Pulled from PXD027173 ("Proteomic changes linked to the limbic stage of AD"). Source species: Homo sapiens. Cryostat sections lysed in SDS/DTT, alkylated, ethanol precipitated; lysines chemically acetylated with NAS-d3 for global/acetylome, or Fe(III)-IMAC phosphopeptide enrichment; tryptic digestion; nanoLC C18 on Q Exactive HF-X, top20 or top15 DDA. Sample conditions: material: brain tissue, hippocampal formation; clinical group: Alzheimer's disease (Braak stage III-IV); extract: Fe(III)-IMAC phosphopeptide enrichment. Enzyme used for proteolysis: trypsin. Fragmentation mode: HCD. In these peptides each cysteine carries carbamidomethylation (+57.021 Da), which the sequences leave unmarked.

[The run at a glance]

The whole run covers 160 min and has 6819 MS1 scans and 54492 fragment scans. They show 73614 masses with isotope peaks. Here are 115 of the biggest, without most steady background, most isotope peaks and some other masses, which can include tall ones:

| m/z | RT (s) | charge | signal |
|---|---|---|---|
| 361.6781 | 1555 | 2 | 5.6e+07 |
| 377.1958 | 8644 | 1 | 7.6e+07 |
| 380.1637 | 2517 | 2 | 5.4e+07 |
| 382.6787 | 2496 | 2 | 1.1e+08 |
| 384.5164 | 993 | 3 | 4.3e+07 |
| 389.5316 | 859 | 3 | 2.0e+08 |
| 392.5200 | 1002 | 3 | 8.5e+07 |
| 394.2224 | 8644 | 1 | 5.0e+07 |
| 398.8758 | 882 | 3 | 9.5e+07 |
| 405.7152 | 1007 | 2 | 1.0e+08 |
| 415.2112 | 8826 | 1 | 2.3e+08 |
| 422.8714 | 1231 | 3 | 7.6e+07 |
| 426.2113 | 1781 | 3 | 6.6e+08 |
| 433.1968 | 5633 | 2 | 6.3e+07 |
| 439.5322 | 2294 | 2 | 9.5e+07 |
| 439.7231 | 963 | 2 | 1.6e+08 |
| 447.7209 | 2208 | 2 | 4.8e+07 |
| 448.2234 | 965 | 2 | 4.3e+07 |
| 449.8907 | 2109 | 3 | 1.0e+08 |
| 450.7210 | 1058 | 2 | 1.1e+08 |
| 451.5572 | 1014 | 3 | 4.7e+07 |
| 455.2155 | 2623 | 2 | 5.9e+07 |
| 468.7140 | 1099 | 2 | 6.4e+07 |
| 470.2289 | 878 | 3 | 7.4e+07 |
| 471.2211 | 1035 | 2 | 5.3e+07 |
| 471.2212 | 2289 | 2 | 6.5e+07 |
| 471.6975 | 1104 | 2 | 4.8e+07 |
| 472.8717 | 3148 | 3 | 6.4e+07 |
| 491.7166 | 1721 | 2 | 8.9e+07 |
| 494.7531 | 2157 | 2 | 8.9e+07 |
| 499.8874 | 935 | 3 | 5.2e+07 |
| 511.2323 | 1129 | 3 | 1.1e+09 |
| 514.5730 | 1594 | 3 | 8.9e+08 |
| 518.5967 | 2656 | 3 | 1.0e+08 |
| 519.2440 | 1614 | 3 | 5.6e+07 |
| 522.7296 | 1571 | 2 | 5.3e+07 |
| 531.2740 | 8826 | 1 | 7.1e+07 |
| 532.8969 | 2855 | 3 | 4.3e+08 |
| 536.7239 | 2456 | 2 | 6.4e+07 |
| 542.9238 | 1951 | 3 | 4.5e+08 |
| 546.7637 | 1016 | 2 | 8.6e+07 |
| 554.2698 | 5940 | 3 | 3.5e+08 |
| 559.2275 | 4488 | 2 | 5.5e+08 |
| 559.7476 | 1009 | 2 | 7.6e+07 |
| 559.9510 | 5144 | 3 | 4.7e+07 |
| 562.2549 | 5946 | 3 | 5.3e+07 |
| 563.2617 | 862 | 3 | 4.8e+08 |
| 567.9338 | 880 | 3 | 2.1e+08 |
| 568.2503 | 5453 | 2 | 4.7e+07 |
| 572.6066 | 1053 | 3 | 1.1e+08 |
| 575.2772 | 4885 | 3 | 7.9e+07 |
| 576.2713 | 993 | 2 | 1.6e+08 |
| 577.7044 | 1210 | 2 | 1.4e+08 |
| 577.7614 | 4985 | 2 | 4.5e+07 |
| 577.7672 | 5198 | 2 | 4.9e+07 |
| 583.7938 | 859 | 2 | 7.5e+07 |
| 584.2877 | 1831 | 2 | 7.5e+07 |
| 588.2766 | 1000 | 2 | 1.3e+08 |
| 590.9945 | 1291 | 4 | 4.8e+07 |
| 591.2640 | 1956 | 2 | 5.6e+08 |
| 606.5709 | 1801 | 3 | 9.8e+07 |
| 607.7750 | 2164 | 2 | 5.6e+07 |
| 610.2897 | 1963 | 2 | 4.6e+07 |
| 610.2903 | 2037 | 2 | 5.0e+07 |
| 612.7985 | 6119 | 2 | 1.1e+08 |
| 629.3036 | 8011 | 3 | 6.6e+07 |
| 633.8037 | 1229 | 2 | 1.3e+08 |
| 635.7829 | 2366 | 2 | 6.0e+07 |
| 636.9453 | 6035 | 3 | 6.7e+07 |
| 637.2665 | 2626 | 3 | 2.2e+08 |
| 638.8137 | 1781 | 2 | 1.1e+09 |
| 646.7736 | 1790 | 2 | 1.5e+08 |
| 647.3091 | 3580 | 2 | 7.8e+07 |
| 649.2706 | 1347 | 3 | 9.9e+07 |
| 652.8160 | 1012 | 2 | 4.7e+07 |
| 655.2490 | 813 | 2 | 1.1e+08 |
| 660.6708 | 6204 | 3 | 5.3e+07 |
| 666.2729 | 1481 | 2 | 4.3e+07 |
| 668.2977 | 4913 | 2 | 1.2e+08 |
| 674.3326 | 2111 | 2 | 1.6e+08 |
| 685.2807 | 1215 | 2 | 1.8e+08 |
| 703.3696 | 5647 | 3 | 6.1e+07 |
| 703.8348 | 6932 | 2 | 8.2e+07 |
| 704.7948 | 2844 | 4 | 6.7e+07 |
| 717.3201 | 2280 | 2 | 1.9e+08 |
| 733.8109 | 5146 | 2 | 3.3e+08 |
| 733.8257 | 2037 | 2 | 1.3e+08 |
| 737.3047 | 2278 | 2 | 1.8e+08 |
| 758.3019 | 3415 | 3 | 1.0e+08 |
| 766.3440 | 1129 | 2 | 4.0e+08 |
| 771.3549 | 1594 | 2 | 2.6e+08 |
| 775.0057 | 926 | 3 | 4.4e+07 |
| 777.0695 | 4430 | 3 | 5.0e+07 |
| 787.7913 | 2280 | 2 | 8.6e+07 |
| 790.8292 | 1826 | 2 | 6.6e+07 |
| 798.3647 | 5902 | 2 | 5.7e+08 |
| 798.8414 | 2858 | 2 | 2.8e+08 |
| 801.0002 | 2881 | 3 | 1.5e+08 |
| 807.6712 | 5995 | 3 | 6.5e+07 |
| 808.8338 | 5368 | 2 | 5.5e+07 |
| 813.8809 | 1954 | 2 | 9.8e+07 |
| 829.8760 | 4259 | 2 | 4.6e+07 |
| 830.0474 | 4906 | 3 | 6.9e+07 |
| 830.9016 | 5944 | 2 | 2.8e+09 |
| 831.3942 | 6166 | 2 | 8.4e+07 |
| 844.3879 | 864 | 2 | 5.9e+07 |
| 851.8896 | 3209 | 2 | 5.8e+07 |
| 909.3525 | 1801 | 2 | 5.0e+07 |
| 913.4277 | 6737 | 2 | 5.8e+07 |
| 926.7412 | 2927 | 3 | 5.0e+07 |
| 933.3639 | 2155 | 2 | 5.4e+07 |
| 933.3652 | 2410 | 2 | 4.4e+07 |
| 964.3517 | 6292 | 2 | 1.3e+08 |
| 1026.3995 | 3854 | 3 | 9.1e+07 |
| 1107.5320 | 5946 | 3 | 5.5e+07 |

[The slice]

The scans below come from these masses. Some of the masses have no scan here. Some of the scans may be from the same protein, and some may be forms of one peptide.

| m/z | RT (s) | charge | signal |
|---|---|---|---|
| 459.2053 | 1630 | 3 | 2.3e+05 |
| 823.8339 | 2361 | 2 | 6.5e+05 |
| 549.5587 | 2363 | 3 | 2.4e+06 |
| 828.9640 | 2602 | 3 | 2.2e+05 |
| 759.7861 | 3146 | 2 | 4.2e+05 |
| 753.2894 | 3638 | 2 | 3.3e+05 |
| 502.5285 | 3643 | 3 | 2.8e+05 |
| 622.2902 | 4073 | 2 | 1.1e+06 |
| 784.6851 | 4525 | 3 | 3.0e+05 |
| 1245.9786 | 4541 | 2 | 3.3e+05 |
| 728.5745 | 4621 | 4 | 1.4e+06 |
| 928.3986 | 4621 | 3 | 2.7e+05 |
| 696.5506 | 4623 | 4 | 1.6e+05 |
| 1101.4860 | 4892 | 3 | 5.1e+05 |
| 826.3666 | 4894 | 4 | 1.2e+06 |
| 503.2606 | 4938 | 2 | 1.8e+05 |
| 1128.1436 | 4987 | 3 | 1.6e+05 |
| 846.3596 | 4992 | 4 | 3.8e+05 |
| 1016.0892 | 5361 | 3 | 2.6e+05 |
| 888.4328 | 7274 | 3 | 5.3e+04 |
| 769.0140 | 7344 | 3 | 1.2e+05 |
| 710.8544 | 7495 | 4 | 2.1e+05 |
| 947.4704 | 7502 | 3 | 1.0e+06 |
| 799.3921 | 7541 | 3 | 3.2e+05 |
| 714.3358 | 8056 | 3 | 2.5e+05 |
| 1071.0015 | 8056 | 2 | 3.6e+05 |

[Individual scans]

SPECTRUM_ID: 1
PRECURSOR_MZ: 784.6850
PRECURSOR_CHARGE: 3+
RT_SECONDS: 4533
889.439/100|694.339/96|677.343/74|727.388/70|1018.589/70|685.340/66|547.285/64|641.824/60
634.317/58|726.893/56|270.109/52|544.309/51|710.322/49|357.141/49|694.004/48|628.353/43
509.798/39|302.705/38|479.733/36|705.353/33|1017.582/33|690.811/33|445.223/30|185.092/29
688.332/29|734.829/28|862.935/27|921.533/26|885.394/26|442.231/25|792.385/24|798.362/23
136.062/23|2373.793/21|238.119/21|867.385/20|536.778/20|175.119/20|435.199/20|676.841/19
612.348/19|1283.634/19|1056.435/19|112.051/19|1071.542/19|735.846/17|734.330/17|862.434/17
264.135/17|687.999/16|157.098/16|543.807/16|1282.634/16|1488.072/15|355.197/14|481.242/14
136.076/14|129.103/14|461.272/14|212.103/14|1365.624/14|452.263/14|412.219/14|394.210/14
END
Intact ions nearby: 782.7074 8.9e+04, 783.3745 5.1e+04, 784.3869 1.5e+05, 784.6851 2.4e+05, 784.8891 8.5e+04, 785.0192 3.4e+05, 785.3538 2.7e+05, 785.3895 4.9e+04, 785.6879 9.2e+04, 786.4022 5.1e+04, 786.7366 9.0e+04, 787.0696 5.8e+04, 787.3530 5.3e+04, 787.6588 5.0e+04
Top candidate: SSPGDSPSAVSPNLS[+79.9663]PSASPTSSR
P(correct): 0.90
Fragment assignments: [(175.119, "y1"), (547.285, "y5"), (634.317, "y6"), (705.353, "y7"), (792.385, "y8"), (889.439, "y9"), (445.223, "y9²⁺"), (1056.435, "y10"), (690.811, "y13²⁺"), (734.330, "y14²⁺"), (885.394, "b10"), (688.332, "y7-NH3"), (479.733, "y10-H3PO4²⁺"), (1071.542, "y11-H3PO4"), (1282.634, "y13-H3PO4"), (641.824, "y13-H3PO4²⁺"), (685.340, "y14-H3PO4²⁺"), (862.434, "y18-H3PO4²⁺"), (867.385, "b10-H2O"), (1365.624, "b15-H3PO4"), (270.109, "int PGD"), (355.197, "int PSAV"), (357.141, "int SPGD"), (412.219, "int SPNL"), (442.231, "int PSAVS"), (734.829, "y14²⁺ isotope"), (862.935, "y18-H3PO4²⁺ isotope"), (1283.634, "y13-H3PO4 isotope")]

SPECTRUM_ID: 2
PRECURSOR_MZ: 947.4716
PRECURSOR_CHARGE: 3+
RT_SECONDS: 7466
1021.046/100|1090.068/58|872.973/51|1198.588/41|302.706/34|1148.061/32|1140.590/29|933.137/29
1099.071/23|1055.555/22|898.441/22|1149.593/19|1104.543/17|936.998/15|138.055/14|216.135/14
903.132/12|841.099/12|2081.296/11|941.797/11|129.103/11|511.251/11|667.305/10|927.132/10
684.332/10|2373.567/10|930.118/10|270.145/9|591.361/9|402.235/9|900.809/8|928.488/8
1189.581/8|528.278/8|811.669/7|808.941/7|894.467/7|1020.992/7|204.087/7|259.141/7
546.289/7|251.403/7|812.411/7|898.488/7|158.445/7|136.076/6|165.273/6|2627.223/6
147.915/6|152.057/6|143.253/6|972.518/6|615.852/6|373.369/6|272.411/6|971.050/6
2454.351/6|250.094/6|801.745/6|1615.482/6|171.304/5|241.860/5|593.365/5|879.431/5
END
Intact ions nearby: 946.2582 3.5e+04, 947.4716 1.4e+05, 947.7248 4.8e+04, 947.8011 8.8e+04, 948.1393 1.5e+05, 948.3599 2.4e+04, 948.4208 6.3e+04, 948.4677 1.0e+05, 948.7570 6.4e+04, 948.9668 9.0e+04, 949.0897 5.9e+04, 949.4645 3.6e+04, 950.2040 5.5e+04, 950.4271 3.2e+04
Top candidate: VSTRTSS[+79.9663]PAQGAEASVSALRPDLGFVR via the M+1 peak
P(correct): 0.90
Fragment assignments: [(591.361, "y5"), (615.852, "y11²⁺"), (808.941, "y15²⁺"), (872.973, "y17²⁺"), (936.998, "y18²⁺"), (972.518, "y19²⁺"), (1021.046, "y20²⁺"), (1104.543, "y21²⁺"), (1148.061, "y22²⁺"), (1198.588, "y23²⁺"), (928.488, "y18-NH3²⁺"), (1055.555, "y21-H3PO4²⁺"), (1099.071, "y22-H3PO4²⁺"), (1149.593, "y23-H3PO4²⁺"), (1189.581, "y23-H2O²⁺"), (270.145, "b3-H2O"), (528.278, "b5-NH3")]

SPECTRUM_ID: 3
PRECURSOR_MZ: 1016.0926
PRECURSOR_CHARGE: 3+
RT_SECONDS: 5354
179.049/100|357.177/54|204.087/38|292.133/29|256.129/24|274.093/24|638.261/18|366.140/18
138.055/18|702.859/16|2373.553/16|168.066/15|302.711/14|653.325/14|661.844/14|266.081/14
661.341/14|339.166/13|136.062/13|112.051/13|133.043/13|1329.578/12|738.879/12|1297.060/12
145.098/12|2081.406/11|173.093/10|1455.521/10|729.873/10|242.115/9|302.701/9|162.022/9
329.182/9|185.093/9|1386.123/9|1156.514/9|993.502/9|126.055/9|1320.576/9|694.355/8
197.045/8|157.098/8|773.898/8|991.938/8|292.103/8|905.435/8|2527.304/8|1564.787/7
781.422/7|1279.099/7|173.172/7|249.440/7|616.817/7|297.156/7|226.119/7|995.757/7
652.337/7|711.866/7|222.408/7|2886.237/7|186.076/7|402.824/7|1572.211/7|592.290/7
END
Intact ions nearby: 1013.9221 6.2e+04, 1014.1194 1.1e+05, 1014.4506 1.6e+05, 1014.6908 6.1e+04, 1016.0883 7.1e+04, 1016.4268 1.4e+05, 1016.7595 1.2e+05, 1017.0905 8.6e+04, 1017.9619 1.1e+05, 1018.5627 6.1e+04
Top candidate: SPATPQAKPDGVT[+79.9663]ATAADEEEDEYSGGLC
P(correct): 0.55
Lower-ranked matches: SPATPQAKPDGVTATAADEEEDEYS[+79.9663]GGLC (prob. 0.30); SPATPQAKPDGVTAT[+79.9663]AADEEEDEYSGGLC (prob. 0.05)
The peaks do not settle the modification site.
Fragment assignments for the first candidate: [(179.049, "y1"), (292.133, "y2"), (185.093, "b2"), (256.129, "b3"), (357.177, "b4"), (653.325, "b7"), (781.422, "b8"), (993.502, "b10"), (638.261, "y6-H2O"), (1455.521, "y13-H2O"), (339.166, "b4-H2O"), (616.817, "b13-H3PO4²⁺"), (652.337, "b14-H3PO4²⁺"), (702.859, "b15-H3PO4²⁺"), (773.898, "b17-H3PO4²⁺"), (157.098, "a2"), (329.182, "a4"), (297.156, "int PQA"), (133.043, "immonium C(cam)")]

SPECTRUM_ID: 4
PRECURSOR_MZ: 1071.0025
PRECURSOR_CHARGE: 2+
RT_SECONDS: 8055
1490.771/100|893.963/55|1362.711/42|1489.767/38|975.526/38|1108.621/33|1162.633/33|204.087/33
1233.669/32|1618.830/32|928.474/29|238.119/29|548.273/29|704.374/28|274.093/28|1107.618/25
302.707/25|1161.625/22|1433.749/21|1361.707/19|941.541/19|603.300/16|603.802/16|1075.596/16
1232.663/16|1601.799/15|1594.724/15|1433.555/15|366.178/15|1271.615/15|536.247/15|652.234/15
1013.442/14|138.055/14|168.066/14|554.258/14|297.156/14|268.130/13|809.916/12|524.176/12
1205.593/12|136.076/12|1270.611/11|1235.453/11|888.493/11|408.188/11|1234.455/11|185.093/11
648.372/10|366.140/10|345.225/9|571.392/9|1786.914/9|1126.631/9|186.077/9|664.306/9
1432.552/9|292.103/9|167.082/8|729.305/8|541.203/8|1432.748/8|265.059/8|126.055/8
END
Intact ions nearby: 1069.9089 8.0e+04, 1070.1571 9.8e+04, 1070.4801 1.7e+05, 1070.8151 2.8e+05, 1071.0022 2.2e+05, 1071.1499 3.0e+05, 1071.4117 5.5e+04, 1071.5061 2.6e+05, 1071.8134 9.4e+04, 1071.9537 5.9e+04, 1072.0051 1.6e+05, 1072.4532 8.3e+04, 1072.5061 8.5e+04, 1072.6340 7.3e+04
Top candidate: TSS[+79.9663]PAQGAEASVSALRPDLGF
P(correct): 0.70
Lower-ranked matches: TS[+79.9663]SPAQGAEASVSALRPDLGF (prob. 0.20); T[+79.9663]SSPAQGAEASVSALRPDLGF (prob. 0.05)
The peaks do not settle the modification site.
Fragment assignments for the first candidate: [(548.273, "y5"), (704.374, "y6"), (888.493, "y8"), (975.526, "y9"), (1161.625, "y11"), (1232.663, "y12"), (1361.707, "y13"), (1432.748, "y14"), (1489.767, "y15"), (524.176, "b5"), (652.234, "b6"), (554.258, "b6-H3PO4"), (297.156, "int PAQ")]

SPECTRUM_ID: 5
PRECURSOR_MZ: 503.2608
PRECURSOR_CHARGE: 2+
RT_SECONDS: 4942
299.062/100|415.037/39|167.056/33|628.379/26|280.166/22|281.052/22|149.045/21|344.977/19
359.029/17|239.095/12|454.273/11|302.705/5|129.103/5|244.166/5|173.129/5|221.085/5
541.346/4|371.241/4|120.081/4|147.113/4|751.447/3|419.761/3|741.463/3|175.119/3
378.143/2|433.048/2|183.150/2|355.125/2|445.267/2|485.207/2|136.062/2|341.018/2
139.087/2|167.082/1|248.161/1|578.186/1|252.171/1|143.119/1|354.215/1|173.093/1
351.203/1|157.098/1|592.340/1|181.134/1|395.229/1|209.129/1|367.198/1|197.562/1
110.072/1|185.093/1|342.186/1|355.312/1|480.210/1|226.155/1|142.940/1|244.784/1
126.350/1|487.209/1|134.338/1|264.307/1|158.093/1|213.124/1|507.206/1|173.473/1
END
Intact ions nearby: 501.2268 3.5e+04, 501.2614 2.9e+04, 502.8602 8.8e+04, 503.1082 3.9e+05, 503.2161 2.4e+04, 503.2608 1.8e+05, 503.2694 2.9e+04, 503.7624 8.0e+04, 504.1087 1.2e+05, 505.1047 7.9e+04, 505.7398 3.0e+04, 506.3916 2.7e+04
Top candidate: S[+79.9663]PLSGIPVR
P(correct): 0.99
Fragment assignments: [(175.119, "y1"), (371.241, "y3"), (541.346, "y5"), (628.379, "y6"), (741.463, "y7"), (419.761, "y8²⁺"), (378.143, "b3"), (158.093, "y1-NH3"), (354.215, "y3-NH3"), (167.082, "b2-H3PO4"), (280.166, "b3-H3PO4"), (367.198, "b4-H3PO4"), (454.273, "prec-H3PO4²⁺")]

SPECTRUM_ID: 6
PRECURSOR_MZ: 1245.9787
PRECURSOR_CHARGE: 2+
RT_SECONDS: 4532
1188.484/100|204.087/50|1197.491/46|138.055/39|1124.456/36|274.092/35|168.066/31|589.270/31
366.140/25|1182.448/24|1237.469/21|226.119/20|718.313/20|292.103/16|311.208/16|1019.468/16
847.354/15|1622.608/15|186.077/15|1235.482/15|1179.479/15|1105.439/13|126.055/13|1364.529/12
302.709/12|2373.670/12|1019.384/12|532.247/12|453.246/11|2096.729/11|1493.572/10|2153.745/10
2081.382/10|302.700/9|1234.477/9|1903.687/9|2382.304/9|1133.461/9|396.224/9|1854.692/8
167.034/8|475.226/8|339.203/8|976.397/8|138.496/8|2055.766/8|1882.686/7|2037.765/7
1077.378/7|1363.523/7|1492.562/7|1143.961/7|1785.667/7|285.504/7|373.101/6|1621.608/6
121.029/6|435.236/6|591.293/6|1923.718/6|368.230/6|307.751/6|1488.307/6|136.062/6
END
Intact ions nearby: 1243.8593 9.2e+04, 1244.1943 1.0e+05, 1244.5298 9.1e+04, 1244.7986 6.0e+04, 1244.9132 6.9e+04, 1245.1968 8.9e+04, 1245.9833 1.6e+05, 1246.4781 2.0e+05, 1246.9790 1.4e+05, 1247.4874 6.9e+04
Top candidate: AGPLGGSS[+79.9663]YEEEEEEEEGGGGGER
P(correct): 0.40
Lower-ranked matches: AGPLGGS[+79.9663]SYEEEEEEEEGGGGGER (prob. 0.30); AGPLGGSSY[+79.9663]EEEEEEEEGGGGGER (prob. 0.25)
The peaks do not settle the modification site.
Fragment assignments for the first candidate: [(475.226, "y5"), (532.247, "y6"), (589.270, "y7"), (718.313, "y8"), (847.354, "y9"), (976.397, "y10"), (1105.439, "y11"), (1234.477, "y12"), (1363.523, "y13"), (1492.562, "y14"), (1621.608, "y15"), (226.119, "b3"), (339.203, "b4"), (396.224, "b5"), (453.246, "b6"), (435.236, "b6-H2O"), (311.208, "a4"), (368.230, "a5"), (1237.469, "prec-NH3²⁺"), (1493.572, "y14 isotope")]

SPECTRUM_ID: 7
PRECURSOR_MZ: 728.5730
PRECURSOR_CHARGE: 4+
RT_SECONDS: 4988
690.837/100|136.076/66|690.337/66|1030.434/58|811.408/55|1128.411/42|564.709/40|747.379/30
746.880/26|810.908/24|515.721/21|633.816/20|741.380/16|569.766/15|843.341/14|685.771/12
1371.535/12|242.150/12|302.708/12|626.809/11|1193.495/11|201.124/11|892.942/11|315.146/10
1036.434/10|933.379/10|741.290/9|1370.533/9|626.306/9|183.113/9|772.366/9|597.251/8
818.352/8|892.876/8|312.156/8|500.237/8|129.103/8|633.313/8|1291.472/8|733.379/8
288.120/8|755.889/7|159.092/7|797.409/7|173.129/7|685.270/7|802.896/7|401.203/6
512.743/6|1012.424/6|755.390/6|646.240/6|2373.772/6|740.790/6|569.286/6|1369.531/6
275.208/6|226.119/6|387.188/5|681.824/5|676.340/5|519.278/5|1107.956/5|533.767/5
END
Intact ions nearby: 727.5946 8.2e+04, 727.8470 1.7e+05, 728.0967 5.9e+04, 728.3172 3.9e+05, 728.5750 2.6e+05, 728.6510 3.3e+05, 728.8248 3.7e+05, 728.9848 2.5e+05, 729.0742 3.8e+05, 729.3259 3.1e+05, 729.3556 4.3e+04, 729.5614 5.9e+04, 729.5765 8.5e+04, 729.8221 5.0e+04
Top candidate: AGIPQHHPPMAQNLQYPDDS[+79.9663]DDEKK
P(correct): 0.99
Fragment assignments: [(275.208, "y2"), (519.278, "y4"), (1128.411, "y9"), (564.709, "y9²⁺"), (1291.472, "y10"), (646.240, "y10²⁺"), (242.150, "b3"), (741.380, "b7"), (533.767, "b10²⁺"), (569.286, "b11²⁺"), (633.313, "b12²⁺"), (690.337, "b13²⁺"), (746.880, "b14²⁺"), (810.908, "b15²⁺"), (129.103, "y1-H2O"), (818.352, "y7-H3PO4"), (933.379, "y8-H3PO4"), (1030.434, "y9-H3PO4"), (515.721, "y9-H3PO4²⁺"), (1193.495, "y10-H3PO4"), (597.251, "y10-H3PO4²⁺"), (681.824, "b13-NH3²⁺"), (226.119, "int PQ"), (500.237, "int PQHH"), (136.076, "immonium Y"), (690.837, "b13²⁺ isotope"), (747.379, "b14²⁺ isotope")]

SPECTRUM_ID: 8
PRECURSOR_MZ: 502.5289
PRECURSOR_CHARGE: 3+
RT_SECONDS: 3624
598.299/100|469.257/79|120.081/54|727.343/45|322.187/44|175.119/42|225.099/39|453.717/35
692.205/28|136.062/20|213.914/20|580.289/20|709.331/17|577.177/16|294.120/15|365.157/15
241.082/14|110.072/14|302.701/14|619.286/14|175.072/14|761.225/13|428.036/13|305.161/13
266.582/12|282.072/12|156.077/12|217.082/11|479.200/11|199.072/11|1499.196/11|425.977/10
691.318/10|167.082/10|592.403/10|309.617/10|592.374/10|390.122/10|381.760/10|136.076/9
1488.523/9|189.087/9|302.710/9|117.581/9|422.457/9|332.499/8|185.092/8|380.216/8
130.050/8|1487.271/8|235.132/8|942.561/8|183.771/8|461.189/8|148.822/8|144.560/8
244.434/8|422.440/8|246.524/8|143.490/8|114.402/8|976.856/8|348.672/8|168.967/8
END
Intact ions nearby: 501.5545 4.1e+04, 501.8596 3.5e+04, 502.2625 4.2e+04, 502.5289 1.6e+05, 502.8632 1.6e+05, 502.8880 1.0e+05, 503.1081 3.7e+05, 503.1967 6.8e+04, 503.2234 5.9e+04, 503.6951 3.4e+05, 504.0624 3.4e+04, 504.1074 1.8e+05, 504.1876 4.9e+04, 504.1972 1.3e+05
Top candidate: SHS[+79.9663]ANDSEEFFR
P(correct): 0.98
Fragment assignments: [(175.119, "y1"), (322.187, "y2"), (469.257, "y3"), (235.132, "y3²⁺"), (598.299, "y4"), (727.343, "y5"), (225.099, "b2"), (577.177, "b5"), (692.205, "b6"), (390.122, "b7²⁺"), (305.161, "y2-NH3"), (580.289, "y4-H2O"), (709.331, "y5-H2O"), (294.120, "b3-H3PO4"), (365.157, "b4-H3PO4"), (479.200, "b5-H3PO4"), (761.225, "b7-H2O"), (189.087, "int SE-CO"), (199.072, "int SE-H2O"), (217.082, "int SE"), (110.072, "immonium H"), (120.081, "immonium F")]

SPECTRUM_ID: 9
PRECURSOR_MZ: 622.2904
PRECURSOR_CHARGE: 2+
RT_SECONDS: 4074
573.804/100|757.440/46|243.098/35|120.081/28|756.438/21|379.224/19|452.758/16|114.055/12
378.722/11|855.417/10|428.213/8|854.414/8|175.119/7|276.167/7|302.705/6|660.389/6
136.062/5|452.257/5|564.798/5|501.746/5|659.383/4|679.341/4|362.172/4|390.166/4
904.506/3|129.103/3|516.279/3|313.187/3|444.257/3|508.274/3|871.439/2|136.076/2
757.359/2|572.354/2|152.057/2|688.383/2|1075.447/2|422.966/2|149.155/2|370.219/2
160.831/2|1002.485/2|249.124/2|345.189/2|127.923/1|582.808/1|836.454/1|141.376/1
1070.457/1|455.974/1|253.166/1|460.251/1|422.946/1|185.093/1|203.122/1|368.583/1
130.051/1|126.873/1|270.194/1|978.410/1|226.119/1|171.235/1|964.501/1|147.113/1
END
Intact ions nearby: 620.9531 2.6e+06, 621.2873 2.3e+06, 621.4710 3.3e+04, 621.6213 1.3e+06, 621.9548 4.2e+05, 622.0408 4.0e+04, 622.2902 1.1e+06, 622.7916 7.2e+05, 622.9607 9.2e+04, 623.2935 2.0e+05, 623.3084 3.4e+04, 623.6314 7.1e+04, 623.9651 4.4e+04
Top candidate: [+42.0106]-AEFPSKVS[+79.9663]TR
P(correct): 0.95
Fragment assignments: [(175.119, "y1"), (276.167, "y2"), (757.359, "y6"), (854.414, "y7"), (114.055, "b1"), (243.098, "b2"), (390.166, "b3"), (345.189, "y3-H3PO4"), (444.257, "y4-H3PO4"), (572.354, "y5-H3PO4"), (659.383, "y6-H3PO4"), (756.438, "y7-H3PO4"), (378.722, "y7-H3PO4²⁺"), (452.257, "y8-H3PO4²⁺"), (362.172, "a3"), (313.187, "int PSK"), (120.081, "immonium F")]

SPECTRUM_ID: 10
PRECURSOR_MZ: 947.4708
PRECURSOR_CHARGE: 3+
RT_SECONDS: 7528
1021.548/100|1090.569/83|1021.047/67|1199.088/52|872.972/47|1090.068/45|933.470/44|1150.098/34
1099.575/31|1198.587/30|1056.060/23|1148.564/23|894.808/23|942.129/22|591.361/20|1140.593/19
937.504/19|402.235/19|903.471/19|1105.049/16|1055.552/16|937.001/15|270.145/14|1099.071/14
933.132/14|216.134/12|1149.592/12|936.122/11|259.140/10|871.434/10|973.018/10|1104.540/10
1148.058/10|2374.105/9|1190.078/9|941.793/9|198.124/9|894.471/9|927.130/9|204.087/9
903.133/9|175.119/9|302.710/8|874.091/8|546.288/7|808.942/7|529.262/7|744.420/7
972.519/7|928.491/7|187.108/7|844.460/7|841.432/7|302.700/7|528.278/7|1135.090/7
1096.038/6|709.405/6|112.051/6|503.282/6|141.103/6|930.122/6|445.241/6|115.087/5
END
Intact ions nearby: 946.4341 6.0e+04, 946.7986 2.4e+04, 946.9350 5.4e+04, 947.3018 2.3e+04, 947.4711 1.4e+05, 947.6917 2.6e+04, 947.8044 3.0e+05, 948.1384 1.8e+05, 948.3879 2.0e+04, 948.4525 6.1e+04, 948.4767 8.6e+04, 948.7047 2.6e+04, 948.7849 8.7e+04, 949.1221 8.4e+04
Top candidate: VSTRTSS[+79.9663]PAQGAEASVSALRPDLGFVR via the M+1 peak
P(correct): 0.90
Fragment assignments: [(175.119, "y1"), (591.361, "y5"), (744.420, "y14²⁺"), (808.942, "y15²⁺"), (844.460, "y16²⁺"), (872.972, "y17²⁺"), (937.001, "y18²⁺"), (972.519, "y19²⁺"), (1021.047, "y20²⁺"), (1104.540, "y21²⁺"), (1148.058, "y22²⁺"), (1198.587, "y23²⁺"), (187.108, "b2"), (928.491, "y18-NH3²⁺"), (1055.552, "y21-H3PO4²⁺"), (1096.038, "y21-NH3²⁺"), (1099.071, "y22-H3PO4²⁺"), (1149.592, "y23-H3PO4²⁺"), (1190.078, "y23-NH3²⁺"), (270.145, "b3-H2O"), (528.278, "b5-NH3"), (937.504, "y18²⁺ isotope"), (973.018, "y19²⁺ isotope"), (1021.548, "y20²⁺ isotope"), (1056.060, "y21-H3PO4²⁺ isotope"), (1099.575, "y22-H3PO4²⁺ isotope"), (1105.049, "y21²⁺ isotope"), (1148.564, "y22²⁺ isotope"), (1150.098, "y23-H3PO4²⁺ isotope"), (1199.088, "y23²⁺ isotope")]

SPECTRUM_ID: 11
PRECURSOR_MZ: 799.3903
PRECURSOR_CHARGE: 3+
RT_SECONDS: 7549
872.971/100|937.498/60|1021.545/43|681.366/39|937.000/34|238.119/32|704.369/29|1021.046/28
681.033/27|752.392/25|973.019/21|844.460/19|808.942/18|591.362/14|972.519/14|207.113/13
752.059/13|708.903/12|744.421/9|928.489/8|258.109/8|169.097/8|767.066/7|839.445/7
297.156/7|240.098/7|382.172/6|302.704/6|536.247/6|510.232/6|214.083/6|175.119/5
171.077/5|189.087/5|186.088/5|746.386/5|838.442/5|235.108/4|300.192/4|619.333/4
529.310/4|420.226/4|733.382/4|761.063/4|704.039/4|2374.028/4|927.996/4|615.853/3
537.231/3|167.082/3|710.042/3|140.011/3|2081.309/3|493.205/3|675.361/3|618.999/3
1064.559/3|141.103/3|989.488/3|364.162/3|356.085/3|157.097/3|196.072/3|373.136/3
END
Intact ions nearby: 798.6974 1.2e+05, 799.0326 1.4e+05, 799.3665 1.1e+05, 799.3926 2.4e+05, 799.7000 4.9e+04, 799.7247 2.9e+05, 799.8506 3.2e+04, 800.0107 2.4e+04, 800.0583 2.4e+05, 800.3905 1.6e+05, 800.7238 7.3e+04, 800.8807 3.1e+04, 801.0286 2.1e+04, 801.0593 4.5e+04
Top candidate: TSS[+79.9663]PAQGAEASVSALRPDLGFVR
P(correct): 0.70
Lower-ranked matches: TS[+79.9663]SPAQGAEASVSALRPDLGFVR (prob. 0.20); T[+79.9663]SSPAQGAEASVSALRPDLGFVR (prob. 0.05)
The peaks do not settle the modification site.
Fragment assignments for the first candidate: [(175.119, "y1"), (591.362, "y5"), (615.853, "y11²⁺"), (708.903, "y13²⁺"), (744.421, "y14²⁺"), (808.942, "y15²⁺"), (844.460, "y16²⁺"), (872.971, "y17²⁺"), (937.000, "y18²⁺"), (972.519, "y19²⁺"), (1021.046, "y20²⁺"), (681.033, "y20³⁺"), (189.087, "b2"), (356.085, "b3"), (927.996, "y18-H2O²⁺"), (928.489, "y18-NH3²⁺"), (171.077, "b2-H2O"), (258.109, "b3-H3PO4"), (297.156, "int PAQ"), (681.366, "y20³⁺ isotope"), (937.498, "y18²⁺ isotope"), (973.019, "y19²⁺ isotope"), (1021.545, "y20²⁺ isotope")]

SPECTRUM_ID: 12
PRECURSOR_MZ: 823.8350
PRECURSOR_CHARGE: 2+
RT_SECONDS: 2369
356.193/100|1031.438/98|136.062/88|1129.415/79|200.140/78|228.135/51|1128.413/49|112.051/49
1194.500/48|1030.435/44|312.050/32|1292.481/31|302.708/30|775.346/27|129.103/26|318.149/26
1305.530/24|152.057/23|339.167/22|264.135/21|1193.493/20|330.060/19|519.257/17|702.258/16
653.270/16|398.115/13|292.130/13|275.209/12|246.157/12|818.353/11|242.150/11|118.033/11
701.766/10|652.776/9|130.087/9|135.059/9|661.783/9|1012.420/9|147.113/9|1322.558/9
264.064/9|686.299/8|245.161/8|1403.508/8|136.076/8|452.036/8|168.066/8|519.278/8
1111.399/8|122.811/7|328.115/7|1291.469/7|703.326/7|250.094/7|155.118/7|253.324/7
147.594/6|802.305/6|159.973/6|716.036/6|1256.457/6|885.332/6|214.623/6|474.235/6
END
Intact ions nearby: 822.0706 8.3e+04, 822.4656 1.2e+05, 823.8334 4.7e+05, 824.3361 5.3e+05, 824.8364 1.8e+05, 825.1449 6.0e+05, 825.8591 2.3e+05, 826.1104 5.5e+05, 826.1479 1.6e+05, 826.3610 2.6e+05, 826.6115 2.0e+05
Against scan 7, the neutral mass is about 1264.61 Da lighter. Recurring here: that scan's y2, y4, y9 and y10.
Top candidate: NLQYPDDS[+79.9663]DDEKK
P(correct): 0.99
Fragment assignments: [(147.113, "y1"), (275.209, "y2"), (519.278, "y4"), (1128.413, "y9"), (1291.469, "y10"), (228.135, "b2"), (356.193, "b3"), (519.257, "b4"), (129.103, "y1-H2O"), (130.087, "y1-NH3"), (703.326, "y6-H3PO4"), (818.353, "y7-H3PO4"), (1030.435, "y9-H3PO4"), (1193.493, "y10-H3PO4"), (339.167, "b3-NH3"), (200.140, "a2"), (328.115, "int PDD"), (136.076, "immonium Y")]

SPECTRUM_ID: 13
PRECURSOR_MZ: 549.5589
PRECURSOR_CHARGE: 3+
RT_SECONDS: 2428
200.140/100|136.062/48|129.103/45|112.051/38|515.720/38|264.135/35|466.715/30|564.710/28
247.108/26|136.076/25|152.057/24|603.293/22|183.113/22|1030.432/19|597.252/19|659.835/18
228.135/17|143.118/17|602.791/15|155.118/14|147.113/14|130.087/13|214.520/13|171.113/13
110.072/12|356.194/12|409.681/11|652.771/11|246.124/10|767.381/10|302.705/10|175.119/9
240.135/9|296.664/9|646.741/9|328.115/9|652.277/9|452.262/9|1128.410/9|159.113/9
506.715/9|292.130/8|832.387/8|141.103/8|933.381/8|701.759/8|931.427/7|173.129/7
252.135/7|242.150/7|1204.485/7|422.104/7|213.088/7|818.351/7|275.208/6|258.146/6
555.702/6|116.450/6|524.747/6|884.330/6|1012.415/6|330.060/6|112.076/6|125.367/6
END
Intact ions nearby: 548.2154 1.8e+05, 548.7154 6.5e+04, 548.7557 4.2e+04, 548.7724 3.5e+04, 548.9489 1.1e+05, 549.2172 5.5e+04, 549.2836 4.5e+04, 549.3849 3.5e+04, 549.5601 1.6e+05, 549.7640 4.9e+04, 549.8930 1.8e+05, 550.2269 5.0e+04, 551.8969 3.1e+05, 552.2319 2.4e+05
Same neutral mass as scan 12, in a different charge state. Recurring here: scan 12's b2, b3, y1 and y2.
Top candidate: NLQYPDDS[+79.9663]DDEKK
P(correct): 0.99
Fragment assignments: [(147.113, "y1"), (275.208, "y2"), (564.710, "y9²⁺"), (228.135, "b2"), (356.194, "b3"), (129.103, "y1-H2O"), (130.087, "y1-NH3"), (818.351, "y7-H3PO4"), (409.681, "y7-H3PO4²⁺"), (933.381, "y8-H3PO4"), (1030.432, "y9-H3PO4"), (515.720, "y9-H3PO4²⁺"), (555.702, "y9-H2O²⁺"), (597.252, "y10-H3PO4²⁺"), (701.759, "y11-NH3²⁺"), (200.140, "a2"), (328.115, "int PDD"), (136.076, "immonium Y")]

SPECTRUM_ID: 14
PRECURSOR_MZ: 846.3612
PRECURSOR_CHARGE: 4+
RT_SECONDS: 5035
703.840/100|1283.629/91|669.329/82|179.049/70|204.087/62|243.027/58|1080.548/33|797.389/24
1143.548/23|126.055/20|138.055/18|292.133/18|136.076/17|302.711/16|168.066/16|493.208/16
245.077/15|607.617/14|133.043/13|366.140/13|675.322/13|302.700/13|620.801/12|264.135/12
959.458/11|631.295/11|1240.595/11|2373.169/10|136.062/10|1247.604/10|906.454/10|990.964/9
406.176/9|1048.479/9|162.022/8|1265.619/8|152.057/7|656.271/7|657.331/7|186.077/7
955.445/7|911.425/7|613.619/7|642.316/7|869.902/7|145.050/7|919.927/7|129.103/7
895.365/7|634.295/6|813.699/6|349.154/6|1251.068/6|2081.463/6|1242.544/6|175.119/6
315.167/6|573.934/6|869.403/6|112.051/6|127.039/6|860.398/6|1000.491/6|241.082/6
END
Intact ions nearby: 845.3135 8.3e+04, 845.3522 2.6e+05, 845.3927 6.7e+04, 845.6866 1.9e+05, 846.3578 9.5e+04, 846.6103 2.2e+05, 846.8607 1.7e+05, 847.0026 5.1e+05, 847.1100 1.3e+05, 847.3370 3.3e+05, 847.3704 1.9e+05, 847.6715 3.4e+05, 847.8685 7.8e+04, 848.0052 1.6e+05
Top candidate: KKS[+79.9663]PAT[+79.9663]PQAKPDGVTATAADEEEDEYSGGLC
P(correct): 0.85
Fragment assignments: [(179.049, "y1"), (292.133, "y2"), (349.154, "y3"), (406.176, "y4"), (493.208, "y5"), (656.271, "y6"), (129.103, "b2²⁺"), (869.403, "b16²⁺"), (919.927, "b17²⁺"), (613.619, "b17³⁺"), (955.445, "b18²⁺"), (990.964, "b19²⁺"), (1048.479, "b20²⁺"), (204.087, "b3-NH3²⁺"), (675.322, "b6-H3PO4"), (860.398, "b16-H2O²⁺"), (906.454, "b18-H3PO4²⁺"), (315.167, "int ATAA"), (133.043, "immonium C(cam)"), (136.076, "immonium Y"), (869.902, "b16²⁺ isotope")]

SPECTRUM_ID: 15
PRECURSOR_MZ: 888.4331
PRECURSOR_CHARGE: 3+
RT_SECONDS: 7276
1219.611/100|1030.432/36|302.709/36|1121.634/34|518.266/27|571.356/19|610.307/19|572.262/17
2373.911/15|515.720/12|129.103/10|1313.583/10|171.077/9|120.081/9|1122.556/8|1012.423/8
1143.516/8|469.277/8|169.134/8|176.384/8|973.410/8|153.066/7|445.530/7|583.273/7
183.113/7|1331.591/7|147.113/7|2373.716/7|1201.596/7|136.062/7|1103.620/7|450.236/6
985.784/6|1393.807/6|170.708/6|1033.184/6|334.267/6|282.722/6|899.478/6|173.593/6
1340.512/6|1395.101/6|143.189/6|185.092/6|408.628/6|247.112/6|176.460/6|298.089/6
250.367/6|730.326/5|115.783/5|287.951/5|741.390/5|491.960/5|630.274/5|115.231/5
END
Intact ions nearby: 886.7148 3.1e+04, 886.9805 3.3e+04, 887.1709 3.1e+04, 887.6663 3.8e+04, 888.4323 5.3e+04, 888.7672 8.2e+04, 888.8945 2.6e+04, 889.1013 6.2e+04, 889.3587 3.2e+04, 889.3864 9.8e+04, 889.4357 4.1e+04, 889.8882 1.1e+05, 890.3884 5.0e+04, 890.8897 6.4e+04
Top candidate: EPTSVSENEGISTIPSPVTS[+79.9663]PVLSR
P(correct): 0.80
Lower-ranked matches: EPTSVSENEGISTIPSPVT[+79.9663]SPVLSR (prob. 0.10)
The peaks do not settle the modification site.
Fragment assignments for the first candidate: [(571.356, "y5"), (518.266, "y9²⁺"), (1122.556, "y10"), (1219.611, "y11"), (610.307, "y11²⁺"), (730.326, "b7"), (973.410, "b9"), (1030.432, "b10"), (1143.516, "b11"), (1331.591, "b13"), (469.277, "y9-H3PO4²⁺"), (1121.634, "y11-H3PO4"), (1201.596, "y11-H2O"), (583.273, "b6-H2O"), (1012.423, "b10-H2O"), (1313.583, "b13-H2O"), (185.092, "int PS")]

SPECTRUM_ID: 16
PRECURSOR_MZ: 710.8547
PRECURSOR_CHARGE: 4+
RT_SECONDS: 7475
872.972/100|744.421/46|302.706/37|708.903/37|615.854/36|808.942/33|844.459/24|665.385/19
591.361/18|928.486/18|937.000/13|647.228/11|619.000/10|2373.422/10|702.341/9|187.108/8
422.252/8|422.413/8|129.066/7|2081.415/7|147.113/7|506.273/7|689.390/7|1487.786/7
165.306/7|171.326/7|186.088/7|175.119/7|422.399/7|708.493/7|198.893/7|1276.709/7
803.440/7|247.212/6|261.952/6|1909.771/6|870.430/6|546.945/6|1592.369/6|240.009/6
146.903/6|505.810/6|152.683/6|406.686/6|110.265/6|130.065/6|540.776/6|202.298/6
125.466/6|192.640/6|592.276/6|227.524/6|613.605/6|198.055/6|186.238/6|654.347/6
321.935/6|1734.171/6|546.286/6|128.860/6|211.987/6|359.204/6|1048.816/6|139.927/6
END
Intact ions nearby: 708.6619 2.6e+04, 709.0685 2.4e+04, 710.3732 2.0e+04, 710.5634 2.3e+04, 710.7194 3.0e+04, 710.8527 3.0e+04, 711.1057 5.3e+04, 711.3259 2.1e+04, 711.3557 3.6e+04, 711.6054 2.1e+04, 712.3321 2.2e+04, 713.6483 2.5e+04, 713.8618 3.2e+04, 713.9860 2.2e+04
Top candidate: VSTRTSS[+79.9663]PAQGAEASVSALRPDLGFVR via the M+1 peak
P(correct): 0.50
Lower-ranked matches: VSTRTS[+79.9663]SPAQGAEASVSALRPDLGFVR via the M+1 peak (prob. 0.15); VST[+79.9663]RTSSPAQGAEASVSALRPDLGFVR via the M+1 peak (prob. 0.10); VSTRT[+79.9663]SSPAQGAEASVSALRPDLGFVR via the M+1 peak (prob. 0.10)
The peaks do not settle the modification site.
Fragment assignments for the first candidate: [(175.119, "y1"), (591.361, "y5"), (803.440, "y7"), (615.854, "y11²⁺"), (665.385, "y12²⁺"), (708.903, "y13²⁺"), (744.421, "y14²⁺"), (808.942, "y15²⁺"), (844.459, "y16²⁺"), (872.972, "y17²⁺"), (937.000, "y18²⁺"), (187.108, "b2"), (928.486, "y18-NH3²⁺"), (129.066, "int GA"), (186.088, "int QG"), (359.204, "int TRT")]

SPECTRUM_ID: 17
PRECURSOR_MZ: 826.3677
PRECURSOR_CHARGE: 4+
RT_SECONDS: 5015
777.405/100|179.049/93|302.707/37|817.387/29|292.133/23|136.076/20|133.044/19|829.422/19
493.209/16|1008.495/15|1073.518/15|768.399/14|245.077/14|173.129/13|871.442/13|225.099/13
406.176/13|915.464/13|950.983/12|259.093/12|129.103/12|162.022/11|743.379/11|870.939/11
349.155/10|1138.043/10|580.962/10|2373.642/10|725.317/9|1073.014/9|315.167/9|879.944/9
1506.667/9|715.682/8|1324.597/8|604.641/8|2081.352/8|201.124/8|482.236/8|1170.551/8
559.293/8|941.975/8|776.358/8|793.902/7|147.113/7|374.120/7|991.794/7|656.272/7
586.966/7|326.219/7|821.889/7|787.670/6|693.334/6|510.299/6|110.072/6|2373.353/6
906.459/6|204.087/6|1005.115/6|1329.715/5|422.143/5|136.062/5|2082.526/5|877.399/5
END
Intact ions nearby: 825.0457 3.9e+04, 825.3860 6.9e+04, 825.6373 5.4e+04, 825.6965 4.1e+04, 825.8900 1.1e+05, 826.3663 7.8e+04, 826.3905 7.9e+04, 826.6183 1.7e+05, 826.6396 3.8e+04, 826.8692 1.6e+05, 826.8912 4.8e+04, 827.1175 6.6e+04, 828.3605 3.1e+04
Relative to scan 14, this peptide measures about 79.97 Da lighter. Recurring here: scan 14's b2²⁺, y1, y2, y3, y4, y5 and y6. Moved by the same mass, divided by the ion's charge: that scan's b16²⁺ to 829.422, b17²⁺ to 879.944, b17³⁺ to 586.966, b18²⁺ to 915.464, b19²⁺ to 950.983.
Top candidate: KKS[+79.9663]PATPQAKPDGVTATAADEEEDEYSGGLC
P(correct): 0.85
Lower-ranked matches: KKSPAT[+79.9663]PQAKPDGVTATAADEEEDEYSGGLC (prob. 0.15)
The peaks do not settle the modification site.
Fragment assignments for the first candidate: [(179.049, "y1"), (292.133, "y2"), (349.155, "y3"), (406.176, "y4"), (493.209, "y5"), (656.272, "y6"), (129.103, "b2²⁺"), (693.334, "b6"), (559.293, "b10²⁺"), (743.379, "b14²⁺"), (793.902, "b15²⁺"), (829.422, "b16²⁺"), (879.944, "b17²⁺"), (586.966, "b17³⁺"), (915.464, "b18²⁺"), (950.983, "b19²⁺"), (1008.495, "b20²⁺"), (1073.014, "b21²⁺"), (715.682, "b21³⁺"), (326.219, "b3-H3PO4"), (204.087, "b3-NH3²⁺"), (870.939, "b17-H2O²⁺"), (906.459, "b18-H2O²⁺"), (941.975, "b19-H2O²⁺"), (173.129, "int VT-CO"), (201.124, "int VT"), (245.077, "int DE"), (259.093, "int EE"), (315.167, "int ATAA"), (374.120, "int DEE"), (133.044, "immonium C(cam)"), (136.076, "immonium Y"), (871.442, "b17-H2O²⁺ isotope"), (1073.518, "b21²⁺ isotope")]

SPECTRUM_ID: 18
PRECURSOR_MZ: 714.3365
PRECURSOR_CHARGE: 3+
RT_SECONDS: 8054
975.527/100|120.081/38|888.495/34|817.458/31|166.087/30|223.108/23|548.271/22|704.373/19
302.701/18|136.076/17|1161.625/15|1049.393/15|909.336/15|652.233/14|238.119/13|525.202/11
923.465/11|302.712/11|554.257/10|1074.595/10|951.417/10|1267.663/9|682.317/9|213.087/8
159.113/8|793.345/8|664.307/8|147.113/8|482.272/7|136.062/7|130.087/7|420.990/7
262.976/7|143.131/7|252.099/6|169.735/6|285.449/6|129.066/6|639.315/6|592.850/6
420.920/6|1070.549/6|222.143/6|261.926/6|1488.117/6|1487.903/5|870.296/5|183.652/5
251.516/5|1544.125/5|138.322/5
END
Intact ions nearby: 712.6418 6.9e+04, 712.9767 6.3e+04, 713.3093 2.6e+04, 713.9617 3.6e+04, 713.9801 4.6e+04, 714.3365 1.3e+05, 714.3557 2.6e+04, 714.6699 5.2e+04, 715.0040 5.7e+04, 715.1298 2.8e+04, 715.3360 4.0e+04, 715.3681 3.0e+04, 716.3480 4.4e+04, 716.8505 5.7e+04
Top candidate: TSS[+79.9663]PAQGAEASVSALRPDLGF
P(correct): 0.60
Lower-ranked matches: TS[+79.9663]SPAQGAEASVSALRPDLGF (prob. 0.20); T[+79.9663]SSPAQGAEASVSALRPDLGF (prob. 0.15)
The peaks do not settle the modification site.
Fragment assignments for the first candidate: [(166.087, "y1"), (223.108, "y2"), (548.271, "y5"), (704.373, "y6"), (817.458, "y7"), (888.495, "y8"), (975.527, "y9"), (1074.595, "y10"), (1161.625, "y11"), (652.233, "b6"), (909.336, "b9"), (554.257, "b6-H3PO4"), (682.317, "b8-H3PO4"), (1049.393, "b11-H2O"), (129.066, "int GA"), (213.087, "int PD"), (482.272, "int LRPD"), (120.081, "immonium F")]

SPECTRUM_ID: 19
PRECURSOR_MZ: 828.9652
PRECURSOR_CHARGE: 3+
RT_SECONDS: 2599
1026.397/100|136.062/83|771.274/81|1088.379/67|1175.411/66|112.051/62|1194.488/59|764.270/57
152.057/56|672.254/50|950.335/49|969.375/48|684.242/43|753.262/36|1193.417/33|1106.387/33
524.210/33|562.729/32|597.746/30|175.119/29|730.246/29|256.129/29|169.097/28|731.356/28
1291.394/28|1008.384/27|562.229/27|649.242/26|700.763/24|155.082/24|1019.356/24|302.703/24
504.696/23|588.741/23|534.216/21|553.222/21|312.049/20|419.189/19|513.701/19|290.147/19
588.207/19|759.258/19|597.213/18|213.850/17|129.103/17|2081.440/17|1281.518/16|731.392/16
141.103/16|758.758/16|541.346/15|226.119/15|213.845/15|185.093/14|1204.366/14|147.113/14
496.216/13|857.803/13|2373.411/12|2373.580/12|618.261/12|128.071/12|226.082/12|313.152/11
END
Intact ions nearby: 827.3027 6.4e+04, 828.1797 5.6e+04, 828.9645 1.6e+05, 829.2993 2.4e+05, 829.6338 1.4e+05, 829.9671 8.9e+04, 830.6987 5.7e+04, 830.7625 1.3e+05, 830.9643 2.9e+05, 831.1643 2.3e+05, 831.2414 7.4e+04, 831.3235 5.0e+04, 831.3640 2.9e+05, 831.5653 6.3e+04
Top candidate: DGDHVCSPTGPASSS[+79.9663]GEDDDEDR
P(correct): 0.95
Fragment assignments: [(175.119, "y1"), (290.147, "y2"), (419.189, "y3"), (534.216, "y4"), (649.242, "y5"), (764.270, "y6"), (950.335, "y8"), (1204.366, "y10"), (1291.394, "y11"), (730.246, "y13²⁺"), (758.758, "y14²⁺"), (857.803, "y16²⁺"), (524.210, "b5"), (684.242, "b6"), (771.274, "b7"), (969.375, "b9"), (1026.397, "b10"), (513.701, "b10²⁺"), (562.229, "b11²⁺"), (1194.488, "b12"), (597.746, "b12²⁺"), (1281.518, "b13"), (1019.356, "y9-H3PO4"), (1106.387, "y10-H3PO4"), (1193.417, "y11-H3PO4"), (597.213, "y11-H3PO4²⁺"), (753.262, "b7-H2O"), (1008.384, "b10-H2O"), (504.696, "b10-H2O²⁺"), (553.222, "b11-H2O²⁺"), (588.741, "b12-H2O²⁺"), (496.216, "a5"), (141.103, "int PA-CO"), (155.082, "int GP"), (169.097, "int PA"), (185.093, "int SP"), (226.119, "int GPA"), (256.129, "int PTG"), (313.152, "int GPAS"), (562.729, "b11²⁺ isotope"), (759.258, "y14²⁺ isotope")]

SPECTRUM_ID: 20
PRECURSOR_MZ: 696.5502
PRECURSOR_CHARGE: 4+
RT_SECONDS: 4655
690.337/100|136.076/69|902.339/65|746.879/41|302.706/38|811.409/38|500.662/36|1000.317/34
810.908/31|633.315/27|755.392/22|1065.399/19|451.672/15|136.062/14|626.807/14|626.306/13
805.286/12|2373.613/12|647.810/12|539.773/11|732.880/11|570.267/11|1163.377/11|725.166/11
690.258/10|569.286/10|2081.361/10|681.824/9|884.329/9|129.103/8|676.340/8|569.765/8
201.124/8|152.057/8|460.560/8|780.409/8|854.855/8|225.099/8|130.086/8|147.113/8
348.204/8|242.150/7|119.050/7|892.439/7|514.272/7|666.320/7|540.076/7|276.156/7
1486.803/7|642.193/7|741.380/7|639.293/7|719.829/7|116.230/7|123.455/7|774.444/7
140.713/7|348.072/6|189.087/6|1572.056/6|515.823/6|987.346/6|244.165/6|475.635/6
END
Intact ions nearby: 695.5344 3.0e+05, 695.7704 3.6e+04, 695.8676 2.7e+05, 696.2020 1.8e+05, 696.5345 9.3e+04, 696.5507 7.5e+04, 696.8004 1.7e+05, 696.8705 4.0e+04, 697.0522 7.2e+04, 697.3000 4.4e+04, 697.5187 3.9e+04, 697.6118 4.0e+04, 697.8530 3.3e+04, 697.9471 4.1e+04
Against scan 7, this peptide measures about 128.09 Da lighter. The peaks in common include that scan's b3, b7, b11²⁺, b12²⁺, b13²⁺, b14²⁺ and b15²⁺. Moved by the same mass, divided by the ion's charge: scan 7's y2 to 147.113 (y1 here), y9 to 1000.317 (y8 here), y9²⁺ to 500.662 (y8²⁺ here), y10 to 1163.377 (y9 here).
Top candidate: AGIPQHHPPMAQNLQYPDDS[+79.9663]DDEK
P(correct): 0.99
Fragment assignments: [(147.113, "y1"), (276.156, "y2"), (1000.317, "y8"), (500.662, "y8²⁺"), (1163.377, "y9"), (242.150, "b3"), (741.380, "b7"), (569.286, "b11²⁺"), (633.315, "b12²⁺"), (690.337, "b13²⁺"), (460.560, "b13³⁺"), (746.879, "b14²⁺"), (810.908, "b15²⁺"), (892.439, "b16²⁺"), (129.103, "y1-H2O"), (130.086, "y1-NH3"), (690.258, "y6-H3PO4"), (805.286, "y7-H3PO4"), (902.339, "y8-H3PO4"), (451.672, "y8-H3PO4²⁺"), (1065.399, "y9-H3PO4"), (681.824, "b13-NH3²⁺"), (639.293, "int PPMAQN"), (725.166, "int PDDS[+79.9663]DD"), (136.076, "immonium Y"), (811.409, "b15²⁺ isotope")]

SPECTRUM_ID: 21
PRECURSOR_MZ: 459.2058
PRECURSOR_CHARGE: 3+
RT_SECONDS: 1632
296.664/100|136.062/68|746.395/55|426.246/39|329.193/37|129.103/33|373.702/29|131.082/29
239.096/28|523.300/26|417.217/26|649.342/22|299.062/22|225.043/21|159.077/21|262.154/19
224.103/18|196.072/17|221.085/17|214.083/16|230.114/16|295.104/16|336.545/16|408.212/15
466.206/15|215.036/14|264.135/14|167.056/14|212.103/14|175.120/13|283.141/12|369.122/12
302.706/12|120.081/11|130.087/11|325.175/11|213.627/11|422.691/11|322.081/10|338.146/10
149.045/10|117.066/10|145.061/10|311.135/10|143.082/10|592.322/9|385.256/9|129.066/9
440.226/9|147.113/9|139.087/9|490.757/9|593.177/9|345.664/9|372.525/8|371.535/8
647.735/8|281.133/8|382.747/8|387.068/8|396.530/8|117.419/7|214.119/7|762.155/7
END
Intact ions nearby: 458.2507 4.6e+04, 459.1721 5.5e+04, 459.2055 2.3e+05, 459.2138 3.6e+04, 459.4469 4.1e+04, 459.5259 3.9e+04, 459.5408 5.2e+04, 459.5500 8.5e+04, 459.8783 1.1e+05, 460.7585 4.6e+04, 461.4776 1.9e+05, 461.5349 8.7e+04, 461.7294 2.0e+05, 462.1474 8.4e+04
Top candidate: GSSAAASPGS[+79.9663]PPPGR
P(correct): 0.99
Fragment assignments: [(175.120, "y1"), (329.193, "y3"), (426.246, "y4"), (213.627, "y4²⁺"), (523.300, "y5"), (262.154, "y5²⁺"), (422.691, "y8²⁺"), (466.206, "y9²⁺"), (145.061, "b2"), (592.322, "y6-H3PO4"), (296.664, "y6-H3PO4²⁺"), (649.342, "y7-H3PO4"), (325.175, "y7-H3PO4²⁺"), (746.395, "y8-H3PO4"), (373.702, "y8-H3PO4²⁺"), (417.217, "y9-H3PO4²⁺"), (214.083, "b3-H2O"), (117.066, "a2"), (131.082, "int SA-CO"), (143.082, "int AA"), (159.077, "int SA"), (212.103, "int SAA-H2O"), (214.119, "int AAA"), (230.114, "int SAA"), (322.081, "int PGS[+79.9663]")]

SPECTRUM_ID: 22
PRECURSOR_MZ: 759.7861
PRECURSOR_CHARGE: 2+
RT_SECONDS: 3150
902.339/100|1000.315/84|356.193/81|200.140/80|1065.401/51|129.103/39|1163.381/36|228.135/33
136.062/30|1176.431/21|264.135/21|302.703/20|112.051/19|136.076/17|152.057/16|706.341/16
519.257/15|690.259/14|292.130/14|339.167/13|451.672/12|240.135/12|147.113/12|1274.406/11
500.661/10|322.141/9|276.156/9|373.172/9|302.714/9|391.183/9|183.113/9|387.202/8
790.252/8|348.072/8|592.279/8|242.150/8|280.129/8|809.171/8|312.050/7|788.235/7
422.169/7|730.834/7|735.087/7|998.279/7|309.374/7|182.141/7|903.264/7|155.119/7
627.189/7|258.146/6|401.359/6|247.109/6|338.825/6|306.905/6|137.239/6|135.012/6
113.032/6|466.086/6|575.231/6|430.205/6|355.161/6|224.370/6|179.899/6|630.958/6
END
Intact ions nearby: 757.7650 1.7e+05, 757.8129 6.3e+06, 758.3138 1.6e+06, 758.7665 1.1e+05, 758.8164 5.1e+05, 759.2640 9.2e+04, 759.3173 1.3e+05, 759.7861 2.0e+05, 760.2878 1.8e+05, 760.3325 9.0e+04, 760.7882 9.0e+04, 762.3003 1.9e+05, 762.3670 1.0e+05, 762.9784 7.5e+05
Relative to scan 13, this peptide measures about 128.10 Da lighter. The peaks in common include scan 13's b2, b3 and y1. Shifted by that mass, divided by the ion's charge: scan 13's y9²⁺ to 500.661 (y8²⁺ here).
Top candidate: NLQYPDDS[+79.9663]DDEK
P(correct): 0.99
Fragment assignments: [(147.113, "y1"), (276.156, "y2"), (391.183, "y3"), (788.235, "y6"), (903.264, "y7"), (1000.315, "y8"), (500.661, "y8²⁺"), (1163.381, "y9"), (228.135, "b2"), (356.193, "b3"), (519.257, "b4"), (129.103, "y1-H2O"), (258.146, "y2-H2O"), (373.172, "y3-H2O"), (575.231, "y5-H3PO4"), (690.259, "y6-H3PO4"), (902.339, "y8-H3PO4"), (451.672, "y8-H3PO4²⁺"), (1065.401, "y9-H3PO4"), (1274.406, "y10-NH3"), (339.167, "b3-NH3"), (200.140, "a2"), (242.150, "int LQ"), (264.135, "int QY-CO"), (292.130, "int QY"), (136.076, "immonium Y")]

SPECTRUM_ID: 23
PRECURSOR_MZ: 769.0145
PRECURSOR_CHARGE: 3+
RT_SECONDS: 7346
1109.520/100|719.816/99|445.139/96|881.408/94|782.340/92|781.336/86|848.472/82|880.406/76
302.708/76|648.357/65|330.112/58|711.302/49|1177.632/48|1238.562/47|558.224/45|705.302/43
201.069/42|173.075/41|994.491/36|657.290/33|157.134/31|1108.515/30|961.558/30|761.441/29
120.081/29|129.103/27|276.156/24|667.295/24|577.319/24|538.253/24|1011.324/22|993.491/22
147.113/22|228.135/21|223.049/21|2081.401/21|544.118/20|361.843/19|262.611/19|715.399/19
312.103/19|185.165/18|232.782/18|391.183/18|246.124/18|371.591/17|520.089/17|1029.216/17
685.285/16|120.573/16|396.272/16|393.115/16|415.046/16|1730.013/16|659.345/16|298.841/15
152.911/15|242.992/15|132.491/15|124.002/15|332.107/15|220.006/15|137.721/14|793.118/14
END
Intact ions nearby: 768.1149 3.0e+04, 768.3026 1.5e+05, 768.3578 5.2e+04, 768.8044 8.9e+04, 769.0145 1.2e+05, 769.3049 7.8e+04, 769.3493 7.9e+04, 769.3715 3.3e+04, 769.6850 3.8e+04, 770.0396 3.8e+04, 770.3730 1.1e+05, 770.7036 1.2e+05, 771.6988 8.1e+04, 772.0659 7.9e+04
Top candidate: CSTAGSS[+79.9663]PNSVSELSLASLTEK
P(correct): 0.40
Lower-ranked matches: CS[+79.9663]TAGSSPNSVSELSLASLTEK (prob. 0.20); CSTAGS[+79.9663]SPNSVSELSLASLTEK (prob. 0.15); CST[+79.9663]AGSSPNSVSELSLASLTEK (prob. 0.05)
The peaks do not settle the modification site.
Fragment assignments for the first candidate: [(147.113, "y1"), (276.156, "y2"), (577.319, "y5"), (648.357, "y6"), (761.441, "y7"), (848.472, "y8"), (961.558, "y9"), (1177.632, "y11"), (129.103, "y1-H2O"), (1011.324, "b10-H2O")]

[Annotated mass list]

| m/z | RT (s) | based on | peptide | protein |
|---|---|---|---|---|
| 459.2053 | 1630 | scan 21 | GSSAAASPGS[+79.9663]PPPGR | STK32C |
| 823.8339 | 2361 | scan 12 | NLQYPDDS[+79.9663]DDEKK | NECTIN1 |
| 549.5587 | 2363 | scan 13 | NLQYPDDS[+79.9663]DDEKK | NECTIN1 |
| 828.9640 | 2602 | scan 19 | DGDHVCSPTGPASSS[+79.9663]GEDDDEDR | DDHD1 |
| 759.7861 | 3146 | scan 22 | NLQYPDDS[+79.9663]DDEK | NECTIN1 |
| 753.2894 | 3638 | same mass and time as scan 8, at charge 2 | SHS[+79.9663]ANDSEEFFR | KIAA0930 |
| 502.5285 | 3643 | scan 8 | SHS[+79.9663]ANDSEEFFR | KIAA0930 |
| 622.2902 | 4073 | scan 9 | [+42.0106]-AEFPSKVS[+79.9663]TR | PLLP |
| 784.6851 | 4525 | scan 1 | SSPGDSPSAVSPNLS[+79.9663]PSASPTSSR | IRAG1 |
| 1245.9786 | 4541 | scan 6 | AGPLGGSS[+79.9663]YEEEEEEEEGGGGGER (site uncertain) | NECTIN1 |
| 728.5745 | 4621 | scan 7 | AGIPQHHPPMAQNLQYPDDS[+79.9663]DDEKK | NECTIN1 |
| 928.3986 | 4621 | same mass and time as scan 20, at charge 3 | AGIPQHHPPMAQNLQYPDDS[+79.9663]DDEK | NECTIN1 |
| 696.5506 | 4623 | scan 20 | AGIPQHHPPMAQNLQYPDDS[+79.9663]DDEK | NECTIN1 |
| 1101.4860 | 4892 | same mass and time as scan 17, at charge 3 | KKS[+79.9663]PATPQAKPDGVTATAADEEEDEYSGGLC (site uncertain) | NAPG |
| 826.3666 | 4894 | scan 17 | KKS[+79.9663]PATPQAKPDGVTATAADEEEDEYSGGLC (site uncertain) | NAPG |
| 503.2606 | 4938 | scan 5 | S[+79.9663]PLSGIPVR | SPECC1 |
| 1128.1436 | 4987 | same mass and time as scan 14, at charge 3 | KKS[+79.9663]PAT[+79.9663]PQAKPDGVTATAADEEEDEYSGGLC | NAPG |
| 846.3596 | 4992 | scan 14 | KKS[+79.9663]PAT[+79.9663]PQAKPDGVTATAADEEEDEYSGGLC | NAPG |
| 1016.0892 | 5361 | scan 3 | SPATPQAKPDGVT[+79.9663]ATAADEEEDEYSGGLC (site uncertain) | NAPG |
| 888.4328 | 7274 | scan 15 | EPTSVSENEGISTIPSPVTS[+79.9663]PVLSR (site uncertain) | DDHD1 |
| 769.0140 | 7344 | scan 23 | CSTAGSS[+79.9663]PNSVSELSLASLTEK (site uncertain) | SPECC1 |
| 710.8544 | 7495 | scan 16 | VSTRTSS[+79.9663]PAQGAEASVSALRPDLGFVR via the M+1 peak (site uncertain) | PLLP |
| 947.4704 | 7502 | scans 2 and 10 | VSTRTSS[+79.9663]PAQGAEASVSALRPDLGFVR via the M+1 peak | PLLP |
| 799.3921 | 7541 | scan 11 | TSS[+79.9663]PAQGAEASVSALRPDLGFVR (site uncertain) | PLLP |
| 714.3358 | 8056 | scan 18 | TSS[+79.9663]PAQGAEASVSALRPDLGF (site uncertain) | PLLP |
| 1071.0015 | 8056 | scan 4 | TSS[+79.9663]PAQGAEASVSALRPDLGF (site uncertain) | PLLP |

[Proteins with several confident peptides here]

- Scans 2, 4, 9, 10, 11, 16 and 18: 4 peptides of Plasmolipin (PLLP, Q9Y342). These scans cover residues 2-34 of its 182 residues.
- Scans 3, 14 and 17: 2 peptides of Gamma-soluble NSF attachment protein (NAPG, Q99747). These scans cover residues 282-312 of its 312 residues.
- Scans 5 and 23: 2 peptides of Cytospin-B (SPECC1, Q5M775). These scans cover residues 355-376 and 847-855 of its 1068 residues.
- Scans 6, 7, 12, 13, 20 and 22: 5 peptides of Nectin-1 (NECTIN1, Q15223). These scans cover residues 403-451 of its 517 residues.
- Scans 15 and 19: 2 peptides of Phospholipase DDHD1 (DDHD1, Q8NEL9). These scans cover residues 211-233 and 708-732 of its 900 residues.